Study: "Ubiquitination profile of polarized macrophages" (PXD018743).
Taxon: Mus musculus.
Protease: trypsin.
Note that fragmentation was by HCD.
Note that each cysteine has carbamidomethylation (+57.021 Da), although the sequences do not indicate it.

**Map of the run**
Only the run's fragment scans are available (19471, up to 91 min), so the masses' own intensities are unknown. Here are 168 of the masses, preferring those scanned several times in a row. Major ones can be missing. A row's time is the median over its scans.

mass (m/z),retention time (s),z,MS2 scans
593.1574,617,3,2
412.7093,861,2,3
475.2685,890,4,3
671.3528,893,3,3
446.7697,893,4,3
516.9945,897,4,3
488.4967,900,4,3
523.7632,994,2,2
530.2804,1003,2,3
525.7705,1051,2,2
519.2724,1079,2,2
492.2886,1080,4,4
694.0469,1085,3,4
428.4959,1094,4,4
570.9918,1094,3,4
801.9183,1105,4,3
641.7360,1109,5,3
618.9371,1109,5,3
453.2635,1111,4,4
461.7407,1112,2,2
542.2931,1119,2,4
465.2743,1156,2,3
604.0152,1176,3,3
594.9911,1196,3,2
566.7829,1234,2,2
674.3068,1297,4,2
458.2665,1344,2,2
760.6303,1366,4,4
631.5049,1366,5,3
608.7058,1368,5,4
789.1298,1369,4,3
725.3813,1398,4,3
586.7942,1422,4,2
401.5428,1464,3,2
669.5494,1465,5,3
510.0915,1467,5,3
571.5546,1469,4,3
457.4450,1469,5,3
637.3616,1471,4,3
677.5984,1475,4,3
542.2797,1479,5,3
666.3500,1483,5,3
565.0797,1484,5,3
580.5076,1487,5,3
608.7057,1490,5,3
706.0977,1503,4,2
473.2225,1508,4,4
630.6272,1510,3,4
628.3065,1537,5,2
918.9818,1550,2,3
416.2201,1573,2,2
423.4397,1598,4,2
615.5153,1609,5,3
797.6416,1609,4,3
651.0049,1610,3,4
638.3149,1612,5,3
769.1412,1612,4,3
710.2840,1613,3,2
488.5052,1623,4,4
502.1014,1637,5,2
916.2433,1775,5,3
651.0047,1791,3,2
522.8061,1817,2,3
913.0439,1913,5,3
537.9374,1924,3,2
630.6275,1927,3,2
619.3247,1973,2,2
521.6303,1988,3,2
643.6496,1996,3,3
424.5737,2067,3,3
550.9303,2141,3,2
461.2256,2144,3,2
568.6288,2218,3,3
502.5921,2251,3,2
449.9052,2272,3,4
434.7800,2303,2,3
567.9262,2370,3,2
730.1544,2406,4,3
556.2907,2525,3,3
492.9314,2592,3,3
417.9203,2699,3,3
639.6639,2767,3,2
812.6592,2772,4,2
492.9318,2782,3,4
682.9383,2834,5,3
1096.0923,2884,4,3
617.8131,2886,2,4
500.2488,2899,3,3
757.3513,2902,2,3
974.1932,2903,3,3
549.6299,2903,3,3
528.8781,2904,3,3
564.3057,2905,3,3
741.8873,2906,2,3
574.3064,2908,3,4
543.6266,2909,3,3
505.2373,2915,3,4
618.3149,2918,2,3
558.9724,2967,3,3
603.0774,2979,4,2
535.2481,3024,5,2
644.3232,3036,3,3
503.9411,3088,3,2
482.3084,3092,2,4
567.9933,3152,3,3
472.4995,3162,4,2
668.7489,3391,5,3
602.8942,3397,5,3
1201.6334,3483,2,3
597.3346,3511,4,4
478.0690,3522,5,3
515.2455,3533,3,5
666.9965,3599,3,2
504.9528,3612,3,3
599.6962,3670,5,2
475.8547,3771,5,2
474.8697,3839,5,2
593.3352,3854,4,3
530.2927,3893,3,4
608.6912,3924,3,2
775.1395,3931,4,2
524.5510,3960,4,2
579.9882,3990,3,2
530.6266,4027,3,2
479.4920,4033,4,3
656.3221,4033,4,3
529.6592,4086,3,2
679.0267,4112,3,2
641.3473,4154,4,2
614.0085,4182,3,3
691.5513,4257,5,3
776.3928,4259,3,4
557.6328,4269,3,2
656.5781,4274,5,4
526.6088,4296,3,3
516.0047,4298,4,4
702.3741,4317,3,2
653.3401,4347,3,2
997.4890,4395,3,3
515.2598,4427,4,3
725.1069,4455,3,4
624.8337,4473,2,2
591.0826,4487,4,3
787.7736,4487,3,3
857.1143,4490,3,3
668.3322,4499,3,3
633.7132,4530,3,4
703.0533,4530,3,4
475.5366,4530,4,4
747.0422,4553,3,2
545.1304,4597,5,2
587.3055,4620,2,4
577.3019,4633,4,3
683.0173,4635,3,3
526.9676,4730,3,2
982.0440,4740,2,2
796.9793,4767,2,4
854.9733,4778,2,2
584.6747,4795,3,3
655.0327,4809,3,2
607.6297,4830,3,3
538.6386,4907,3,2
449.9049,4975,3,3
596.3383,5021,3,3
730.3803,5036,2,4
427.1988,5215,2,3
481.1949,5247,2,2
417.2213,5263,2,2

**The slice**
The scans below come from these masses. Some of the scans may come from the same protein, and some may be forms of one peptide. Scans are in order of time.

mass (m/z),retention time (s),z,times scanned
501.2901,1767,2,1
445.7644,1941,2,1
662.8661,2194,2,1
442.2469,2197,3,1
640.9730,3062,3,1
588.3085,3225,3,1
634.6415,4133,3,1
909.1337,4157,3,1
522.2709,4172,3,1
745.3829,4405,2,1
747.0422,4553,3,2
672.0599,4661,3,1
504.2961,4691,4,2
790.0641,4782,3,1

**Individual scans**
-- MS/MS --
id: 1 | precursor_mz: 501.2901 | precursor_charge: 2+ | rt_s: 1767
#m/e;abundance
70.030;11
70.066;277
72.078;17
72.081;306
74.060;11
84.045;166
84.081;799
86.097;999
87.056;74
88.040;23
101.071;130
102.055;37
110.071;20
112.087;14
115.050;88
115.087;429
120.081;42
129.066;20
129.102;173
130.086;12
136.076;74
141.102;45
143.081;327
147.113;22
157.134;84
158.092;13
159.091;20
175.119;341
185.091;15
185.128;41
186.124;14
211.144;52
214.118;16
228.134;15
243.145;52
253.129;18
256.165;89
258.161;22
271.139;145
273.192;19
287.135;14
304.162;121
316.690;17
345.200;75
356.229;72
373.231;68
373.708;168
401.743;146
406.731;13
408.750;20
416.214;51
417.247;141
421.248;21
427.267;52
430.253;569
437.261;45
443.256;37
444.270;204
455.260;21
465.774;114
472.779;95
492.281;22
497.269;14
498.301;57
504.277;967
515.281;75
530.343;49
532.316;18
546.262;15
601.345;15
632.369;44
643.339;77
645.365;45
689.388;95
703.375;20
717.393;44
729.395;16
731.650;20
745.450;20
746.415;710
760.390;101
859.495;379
Annotated peaks: {"imm. L/I": 86.097, "y(4)": 504.277, "y(5)": 746.415, "y(6)++": 430.253, "a(2)": 115.087, "y(6)": 859.495, "y(1)": 175.119, "b(2)": 143.081, "y(5)++": 373.708, "imm. E-H2O": 84.045, "y(3)": 417.247, "y(2)": 304.162, "y(7)++": 465.774, "b(3)": 256.165, "int AL-CO": 157.134, "int LK(+114.04)": 356.229, "b(4)": 498.301, "int ALK(+114.04)": 427.267, "int AL": 185.128, "imm. E": 102.055, "precursor-H2O++": 492.281, "y(6)-H2O++": 421.248, "y(5)-NH3": 729.395, "y(2)-NH3": 287.135, "imm. R-NH3": 112.087, "y(1)-NH3": 158.092}
Possible identities:
* AALK(+114.04)SLER 0.99
Source protein: SH3 domain-binding protein 5 (Sh3bp5, Q9Z131)

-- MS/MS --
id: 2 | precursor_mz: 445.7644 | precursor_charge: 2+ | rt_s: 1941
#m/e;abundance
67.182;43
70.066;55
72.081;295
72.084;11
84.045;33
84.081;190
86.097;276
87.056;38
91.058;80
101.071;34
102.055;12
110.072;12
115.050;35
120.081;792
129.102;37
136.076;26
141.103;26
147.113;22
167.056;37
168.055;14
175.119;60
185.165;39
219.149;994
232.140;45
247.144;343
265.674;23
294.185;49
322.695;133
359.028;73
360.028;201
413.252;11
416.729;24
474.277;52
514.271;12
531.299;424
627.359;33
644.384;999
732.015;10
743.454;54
Annotated peaks: {"y(5)": 644.384, "a(2)": 219.149, "imm. F": 120.081, "y(4)": 531.299, "b(2)": 247.144, "imm. V": 72.081, "imm. L/I": 86.097, "y(5)++": 322.695, "y(1)": 175.119, "y(6)": 743.454, "y(3)": 474.277, "y(2)": 232.140, "y(5)-NH3": 627.359, "y(4)-NH3": 514.271, "int LGK(+114.04)": 413.252}
Possible identities:
* FVLGK(+114.04)GR 0.99
Source protein: BTB/POZ domain-containing protein 1 (Btbd1, P58544)

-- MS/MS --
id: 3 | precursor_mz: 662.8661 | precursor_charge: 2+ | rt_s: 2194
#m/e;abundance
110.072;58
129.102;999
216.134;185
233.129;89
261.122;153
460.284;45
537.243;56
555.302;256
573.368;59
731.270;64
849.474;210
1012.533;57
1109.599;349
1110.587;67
Annotated peaks: {"y(1)-H2O": 129.102, "y(8)": 1109.599, "y(8)++": 555.302, "y(6)": 849.474, "b(2)": 216.134, "int PY": 261.122, "int PY-CO": 233.129, "y(4)": 573.368, "y(7)": 1012.533, "y(3)": 460.284}
Possible identities:
* SKPYFELK(+114.04)AK 0.98
Source protein: SH3 domain-binding protein 5 (Sh3bp5, Q9Z131)

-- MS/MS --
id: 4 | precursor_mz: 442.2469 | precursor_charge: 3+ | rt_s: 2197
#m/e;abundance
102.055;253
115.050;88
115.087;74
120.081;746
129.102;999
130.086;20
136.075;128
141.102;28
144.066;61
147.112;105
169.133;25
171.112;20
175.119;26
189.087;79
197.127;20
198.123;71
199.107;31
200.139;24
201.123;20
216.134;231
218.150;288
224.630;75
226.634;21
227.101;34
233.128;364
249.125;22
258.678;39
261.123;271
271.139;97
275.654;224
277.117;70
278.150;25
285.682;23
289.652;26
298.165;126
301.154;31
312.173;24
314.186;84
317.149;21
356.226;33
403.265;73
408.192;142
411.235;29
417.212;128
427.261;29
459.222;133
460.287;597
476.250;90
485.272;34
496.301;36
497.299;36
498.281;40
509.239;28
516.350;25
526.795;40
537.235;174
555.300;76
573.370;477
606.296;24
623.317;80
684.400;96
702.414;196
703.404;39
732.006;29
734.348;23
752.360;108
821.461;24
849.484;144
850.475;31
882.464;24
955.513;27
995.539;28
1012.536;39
Same neutral mass as scan 3, at another charge and at about the same time. The peaks in common include scan 3's b(2), y(3), y(4), y(6), y(7) and y(8)++.
Annotated peaks: {"y(1)-H2O": 129.102, "imm. F": 120.081, "y(3)": 460.287, "y(4)": 573.370, "int PY-CO": 233.128, "y(2)": 218.150, "int PY": 261.123, "imm. E": 102.055, "b(2)": 216.134, "y(5)": 702.414, "int PYFE": 537.235, "y(6)": 849.484, "int PYF": 408.192, "b(4)-NH3": 459.222, "imm. Y": 136.075, "b(6)": 752.360, "y(1)": 147.112, "y(5)-H2O": 684.400, "b(4)": 476.250, "b(5)": 623.317, "y(8)++": 555.300, "b(2)-H2O": 198.123, "int FE": 277.117, "y(7)": 1012.536, "int ELK(+114.04)": 485.272, "int LK(+114.04)": 356.226, "b(2)-NH3": 199.107, "y(2)-H2O": 200.139, "b(5)-NH3": 606.296, "b(6)-H2O": 734.348, "int FE-CO": 249.125, "y(2)-NH3": 201.123, "y(1)-NH3": 130.086}
Possible identities:
* SKPYFELK(+114.04)AK 0.99
Source protein: SH3 domain-binding protein 5 (Sh3bp5, Q9Z131)

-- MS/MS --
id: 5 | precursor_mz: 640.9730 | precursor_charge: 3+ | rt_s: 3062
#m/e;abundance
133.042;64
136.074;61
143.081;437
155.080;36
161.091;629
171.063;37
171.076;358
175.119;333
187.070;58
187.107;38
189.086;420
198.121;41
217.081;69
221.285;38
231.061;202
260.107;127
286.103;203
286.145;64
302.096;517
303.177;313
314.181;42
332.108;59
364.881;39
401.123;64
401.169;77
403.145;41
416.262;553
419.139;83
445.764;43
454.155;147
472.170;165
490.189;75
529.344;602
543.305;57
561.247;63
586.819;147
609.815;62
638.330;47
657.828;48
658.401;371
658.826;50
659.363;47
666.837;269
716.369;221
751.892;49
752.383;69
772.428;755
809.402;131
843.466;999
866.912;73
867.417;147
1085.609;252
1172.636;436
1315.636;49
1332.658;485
Annotated peaks: {"y(7)": 843.466, "y(6)": 772.428, "a(2)": 161.091, "y(4)": 529.344, "y(3)": 416.262, "int DDA": 302.096, "y(10)": 1332.658, "y(9)": 1172.636, "b(2)": 189.086, "b(2)-H2O": 171.076, "y(1)": 175.119, "y(2)": 303.177, "y(10)++": 666.837, "y(8)": 1085.609, "y(11)++": 716.369, "b(3)-H2O": 286.103, "int DD": 231.061, "b(5)-H2O": 472.170, "y(9)++": 586.819, "y(14)++ iso1": 867.417, "y(13)++": 809.402, "int VC": 260.107, "b(4)": 419.139, "y(14)++": 866.912, "int TD": 217.081, "imm. C(cam)": 133.042, "int CSK(+114.04)A": 561.247, "int TDD": 332.108, "int DA": 187.070, "y(8)++": 543.305, "y(12)++": 751.892, "y(10)-NH3": 1315.636, "y(10)-H2O++": 657.828, "int K(+114.04)A": 314.181, "int TDDA": 403.145}
Possible identities:
* STDDAVCSK(+114.04)ANELLQR 0.99
Source protein: Nuclear pore complex protein Nup155 (Nup155, Q99P88)

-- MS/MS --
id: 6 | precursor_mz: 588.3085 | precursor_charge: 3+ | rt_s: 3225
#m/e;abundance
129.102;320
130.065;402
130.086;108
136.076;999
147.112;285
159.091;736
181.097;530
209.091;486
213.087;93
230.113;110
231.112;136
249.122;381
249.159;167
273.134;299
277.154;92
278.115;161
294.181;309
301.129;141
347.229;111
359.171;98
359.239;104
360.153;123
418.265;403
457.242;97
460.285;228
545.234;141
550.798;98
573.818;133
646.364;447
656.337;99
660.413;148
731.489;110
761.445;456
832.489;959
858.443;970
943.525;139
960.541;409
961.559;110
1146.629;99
Annotated peaks: {"imm. Y": 136.076, "y(7)": 832.489, "imm. W": 159.091, "b(2)-H2O": 209.091, "y(6)": 761.445, "y(8)": 960.541, "y(4)": 418.265, "y(1)-H2O": 129.102, "int NW-CO": 273.134, "y(1)": 147.112, "int LY-CO": 249.159, "int YN": 278.115, "y(5)": 660.413, "int NW": 301.129, "y(8)-NH3": 943.525, "y(9)++": 573.818, "y(3)": 347.229, "y(1)-NH3": 130.086, "y(9)": 1146.629, "int LY": 277.154}
Possible identities:
* EPLYNWQATK(+114.04)ASLK 0.99
Source protein: BTB/POZ domain-containing protein 1 (Btbd1, P58544)

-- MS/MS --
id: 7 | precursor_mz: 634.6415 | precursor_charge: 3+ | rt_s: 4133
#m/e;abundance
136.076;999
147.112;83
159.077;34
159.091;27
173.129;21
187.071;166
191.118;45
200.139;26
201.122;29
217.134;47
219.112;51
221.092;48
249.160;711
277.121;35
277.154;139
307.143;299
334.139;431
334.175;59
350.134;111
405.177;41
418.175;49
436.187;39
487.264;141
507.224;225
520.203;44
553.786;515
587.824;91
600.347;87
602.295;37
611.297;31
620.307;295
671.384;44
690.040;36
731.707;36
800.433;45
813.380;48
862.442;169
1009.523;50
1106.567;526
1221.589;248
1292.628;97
Annotated peaks: {"imm. Y": 136.076, "a(2)": 249.160, "y(8)": 1106.567, "y(8)++": 553.786, "int GEF": 334.139, "y(2)": 307.143, "y(5)": 620.307, "y(9)": 1221.589, "y(4)": 507.224, "y(6)": 862.442, "int GE": 187.071, "int PFK(+114.04)": 487.264, "b(2)": 277.154, "int YGE": 350.134, "y(10)": 1292.628, "int PFK(+114.04)L": 600.347, "y(1)": 147.112, "b(3)": 334.175, "int FA": 219.112, "y(3)-H2O": 418.175, "int YG": 221.092, "y(13)++": 813.380, "int FA-CO": 191.118, "int PFK(+114.04)LAE": 800.433, "int PFK(+114.04)LA": 671.384, "int GEFA": 405.177, "y(3)": 436.187, "y(5)-H2O": 602.295, "int GE-CO": 159.077, "y(9)++": 611.297}
Possible identities:
* LYGEFADPFK(+114.04)LAECK 0.99
Source protein: Nuclear pore complex protein Nup155 (Nup155, Q99P88)

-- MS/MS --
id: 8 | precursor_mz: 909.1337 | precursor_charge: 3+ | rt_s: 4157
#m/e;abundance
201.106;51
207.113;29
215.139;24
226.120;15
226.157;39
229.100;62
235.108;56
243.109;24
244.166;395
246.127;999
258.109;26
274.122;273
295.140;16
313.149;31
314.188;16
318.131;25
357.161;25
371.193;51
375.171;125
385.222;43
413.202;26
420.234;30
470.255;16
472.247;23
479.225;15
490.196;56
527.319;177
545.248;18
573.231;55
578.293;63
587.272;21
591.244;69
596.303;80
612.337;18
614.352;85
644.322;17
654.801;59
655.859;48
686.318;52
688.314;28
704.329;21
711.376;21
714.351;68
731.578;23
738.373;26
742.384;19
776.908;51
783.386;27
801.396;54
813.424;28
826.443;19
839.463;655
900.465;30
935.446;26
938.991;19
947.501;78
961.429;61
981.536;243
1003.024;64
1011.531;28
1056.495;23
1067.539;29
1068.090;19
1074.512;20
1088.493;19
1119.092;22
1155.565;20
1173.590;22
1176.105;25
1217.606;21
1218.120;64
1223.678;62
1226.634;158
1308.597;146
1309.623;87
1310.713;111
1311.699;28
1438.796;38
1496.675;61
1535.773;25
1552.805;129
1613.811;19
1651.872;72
Annotated peaks: {"a(2)": 246.127, "y(8)": 839.463, "y(2)": 244.166, "b(2)": 274.122, "y(10)": 981.536, "y(5)": 527.319, "y(22)++": 1226.634, "y(14)": 1552.805, "b(3)": 375.171, "y(12)": 1310.713, "y(6)": 614.352, "int PQSPSV": 596.303, "y(17)++": 947.501, "y(15)": 1651.872, "b(5)": 591.244, "y(22)-NH3++": 1218.120, "y(18)-NH3++": 1003.024, "y(11)": 1223.678, "b(8)": 961.429, "b(4)": 490.196, "b(5)-H2O": 573.231, "b(6)-H2O": 686.318, "y(14)++": 776.908, "int LQE": 371.193, "y(12)++": 655.859, "int K(+114.04)AA": 385.222, "y(2)-H2O": 226.157, "int PQS": 313.149, "y(8)++": 420.234, "y(18)++": 1011.531, "int QE": 258.109, "b(16)-NH3++": 935.446, "y(14)-NH3": 1535.773, "int TDT": 318.131, "y(21)++": 1176.105, "b(3)-H2O": 357.161, "int NQ": 243.109, "int IT": 215.139, "b(9)-H2O": 1056.495, "b(10)": 1173.590, "b(6)": 704.329, "y(13)-NH3++": 711.376, "b(9)": 1074.512, "b(10)-H2O": 1155.565, "y(15)++": 826.443, "y(19)++": 1068.090, "y(17)-NH3++": 938.991, "y(11)++": 612.337, "int PQS-H2O": 295.140, "int PQ": 226.120}
Possible identities:
* CITDTLQELVNQSK(+114.04)AAPQSPSVPK 0.99
Source protein: Nuclear pore complex protein Nup155 (Nup155, Q99P88)

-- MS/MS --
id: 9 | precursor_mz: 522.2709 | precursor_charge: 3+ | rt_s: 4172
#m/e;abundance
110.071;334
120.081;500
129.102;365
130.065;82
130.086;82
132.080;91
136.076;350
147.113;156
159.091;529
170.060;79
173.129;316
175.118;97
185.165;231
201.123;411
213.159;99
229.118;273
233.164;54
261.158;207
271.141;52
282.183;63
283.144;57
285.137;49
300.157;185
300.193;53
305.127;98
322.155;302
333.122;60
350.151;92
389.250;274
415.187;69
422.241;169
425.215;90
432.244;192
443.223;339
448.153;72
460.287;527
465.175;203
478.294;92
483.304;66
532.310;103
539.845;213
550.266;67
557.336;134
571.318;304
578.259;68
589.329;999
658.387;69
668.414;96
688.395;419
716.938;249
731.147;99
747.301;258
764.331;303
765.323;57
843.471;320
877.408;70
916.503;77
Annotated peaks: {"y(4)": 589.329, "imm. W": 159.091, "y(3)": 460.287, "y(5)": 688.395, "int DI-CO": 201.123, "y(1)-H2O": 129.102, "imm. Y": 136.076, "int EAK(+114.04)": 443.223, "y(4)-H2O": 571.318, "a(2)": 322.155, "y(2)": 389.250, "int DI": 229.118, "int LV-CO": 185.165, "b(3)": 465.175, "int DIA": 300.157, "y(1)": 147.113, "int LV": 213.159, "b(2)": 350.151, "int EAK(+114.04)-H2O": 425.215, "y(1)-NH3": 130.086, "y(7)": 916.503, "b(7)": 877.408, "b(4)": 578.259, "a(4)": 550.266}
Possible identities:
* WYDIADLVEAK(+114.04)K 0.99
Source protein: Katanin p60 ATPase-containing subunit A1 (Katna1, Q9WV86)

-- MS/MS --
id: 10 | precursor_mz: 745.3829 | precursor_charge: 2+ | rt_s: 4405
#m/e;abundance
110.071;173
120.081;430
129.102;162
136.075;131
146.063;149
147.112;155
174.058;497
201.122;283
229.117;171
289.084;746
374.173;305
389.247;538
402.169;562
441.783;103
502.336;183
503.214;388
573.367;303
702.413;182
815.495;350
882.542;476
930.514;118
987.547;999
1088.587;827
Annotated peaks: none made
Possible identities: not identified

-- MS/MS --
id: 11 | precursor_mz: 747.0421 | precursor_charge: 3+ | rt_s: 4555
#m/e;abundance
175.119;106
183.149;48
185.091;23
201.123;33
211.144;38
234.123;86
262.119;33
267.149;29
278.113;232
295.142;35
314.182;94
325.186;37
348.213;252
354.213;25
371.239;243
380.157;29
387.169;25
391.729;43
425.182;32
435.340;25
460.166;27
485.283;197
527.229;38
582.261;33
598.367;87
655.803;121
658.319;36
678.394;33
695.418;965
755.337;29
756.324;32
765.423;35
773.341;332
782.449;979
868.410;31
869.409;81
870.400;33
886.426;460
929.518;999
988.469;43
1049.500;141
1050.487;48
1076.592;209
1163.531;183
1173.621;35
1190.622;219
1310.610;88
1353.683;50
Annotated peaks: none made
Possible identities: no confident match

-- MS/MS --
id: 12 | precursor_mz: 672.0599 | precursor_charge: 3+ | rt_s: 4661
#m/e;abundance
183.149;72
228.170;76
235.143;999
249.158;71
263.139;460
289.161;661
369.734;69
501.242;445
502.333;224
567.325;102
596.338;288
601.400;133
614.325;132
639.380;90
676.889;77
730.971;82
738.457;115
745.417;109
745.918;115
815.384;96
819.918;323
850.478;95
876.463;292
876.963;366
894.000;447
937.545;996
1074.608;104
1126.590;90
Annotated peaks: {"y(15)++": 894.000, "y(15)+++": 596.338, "y(4)": 502.333, "y(5)": 601.400, "y(6)": 738.457, "y(12)++ iso1": 745.918, "y(12)++": 745.417, "y(14)+++": 567.325, "y(14)++": 850.478, "y(9)": 1126.590, "y(11)++": 676.889, "b(2)": 228.170, "y(6)++": 369.734}
Possible identities:
* VKSPLHLLDCIHVLLTR 0.99
Source protein: Nuclear pore complex protein Nup155 (Nup155, Q99P88)
Apparently also in the isolation window: VYIGSFWSHPLLIPDNR, charge 3, m/z 672.02; its peaks: b(2) 263.139, y(2) 289.161, y(4) 501.242, y(5) 614.325, y(8) 937.545, y(9) 1074.608

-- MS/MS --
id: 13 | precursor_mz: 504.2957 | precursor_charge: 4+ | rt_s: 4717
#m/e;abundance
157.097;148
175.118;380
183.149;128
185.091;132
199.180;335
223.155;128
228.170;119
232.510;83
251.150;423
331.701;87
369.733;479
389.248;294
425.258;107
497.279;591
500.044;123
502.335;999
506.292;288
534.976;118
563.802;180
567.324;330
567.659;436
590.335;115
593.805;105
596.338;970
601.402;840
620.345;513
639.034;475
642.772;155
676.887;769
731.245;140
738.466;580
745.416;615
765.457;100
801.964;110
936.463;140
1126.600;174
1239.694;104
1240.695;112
The same neutral mass as scan 12, at another charge. Shared peaks include that scan's y(5), y(6), y(6)++, y(9), y(11)++, y(12)++, y(14)+++ and y(15)+++.
Annotated peaks: {"y(4)": 502.335, "y(15)+++": 596.338, "y(5)": 601.402, "y(11)++": 676.887, "y(12)++": 745.416, "y(12)+++": 497.279, "y(6)": 738.466, "y(10)++": 620.345, "y(6)++": 369.733, "y(16)+++": 639.034, "y(14)+++ iso1": 567.659, "int LH": 251.150, "y(1)": 175.118, "y(14)+++": 567.324, "y(3)": 389.248, "y(8)++": 506.292, "y(9)++": 563.802, "y(9)": 1126.600, "int SP-CO": 157.097, "int SP": 185.091, "int LH-CO": 223.155, "precursor-NH3++++": 500.044, "b(2)": 228.170, "y(13)+++": 534.976, "y(10) iso1": 1240.695, "y(13)++": 801.964, "y(10)": 1239.694, "b(6)++": 331.701}
Possible identities:
* VKSPLHLLDCIHVLLTR 0.99
Source protein: Nuclear pore complex protein Nup155 (Nup155, Q99P88)

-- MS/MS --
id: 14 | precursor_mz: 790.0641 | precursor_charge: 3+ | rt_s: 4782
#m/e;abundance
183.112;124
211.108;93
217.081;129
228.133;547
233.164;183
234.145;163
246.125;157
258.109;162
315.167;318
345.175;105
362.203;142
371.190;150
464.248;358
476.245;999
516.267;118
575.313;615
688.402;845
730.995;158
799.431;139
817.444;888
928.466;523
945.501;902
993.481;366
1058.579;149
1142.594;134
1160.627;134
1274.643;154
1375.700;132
Annotated peaks: {"y(4)": 476.245, "y(8)": 945.501, "y(7)": 817.444, "y(6)": 688.402, "y(5)": 575.313, "b(2)": 228.133, "y(8)-NH3": 928.466, "b(7)": 993.481, "y(8)-H2O++": 464.248, "b(3)": 315.167, "y(2)": 234.145, "int QE": 258.109, "y(11)": 1274.643, "int LQE": 371.190, "y(9)": 1058.579, "y(3)": 362.203, "y(7)-H2O": 799.431, "y(10)-NH3": 1142.594, "y(12)": 1375.700, "int TD": 217.081, "y(3)-NH3": 345.175, "b(2)-NH3": 211.108}
Possible identities:
* LNSYK(+114.04)CITDTLQELVNQSK 0.99
Source protein: Nuclear pore complex protein Nup155 (Nup155, Q99P88)

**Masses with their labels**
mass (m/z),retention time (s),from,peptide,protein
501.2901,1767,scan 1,AALK(+114.04)SLER,Sh3bp5
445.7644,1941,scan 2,FVLGK(+114.04)GR,Btbd1
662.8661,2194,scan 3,SKPYFELK(+114.04)AK,Sh3bp5
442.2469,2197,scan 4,SKPYFELK(+114.04)AK,Sh3bp5
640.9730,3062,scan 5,STDDAVCSK(+114.04)ANELLQR,Nup155
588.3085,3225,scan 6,EPLYNWQATK(+114.04)ASLK,Btbd1
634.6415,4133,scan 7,LYGEFADPFK(+114.04)LAECK,Nup155
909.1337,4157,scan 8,CITDTLQELVNQSK(+114.04)AAPQSPSVPK,Nup155
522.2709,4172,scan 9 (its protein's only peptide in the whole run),WYDIADLVEAK(+114.04)K,Katna1 (rests on one peptide)
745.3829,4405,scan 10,unknown,-
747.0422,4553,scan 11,unknown,-
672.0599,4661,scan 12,VKSPLHLLDCIHVLLTR,Nup155
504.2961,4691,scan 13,VKSPLHLLDCIHVLLTR,Nup155
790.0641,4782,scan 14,LNSYK(+114.04)CITDTLQELVNQSK,Nup155

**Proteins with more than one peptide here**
- Scans 1, 3 and 4: 2 peptides of SH3 domain-binding protein 5 (Sh3bp5, Q9Z131). These scans cover residues 211-220 and 248-255 of its 463 residues.
- Scans 2 and 6: 2 peptides of BTB/POZ domain-containing protein 1 (Btbd1, P58544). These scans cover residues 49-62 and 79-85 of its 488 residues.
- Scans 5, 7, 8, 12, 13 and 14: 5 peptides of Nuclear pore complex protein Nup155 (Nup155, Q99P88). These scans cover residues 868-883, 969-997, 1188-1202 and 1317-1333 of its 1391 residues.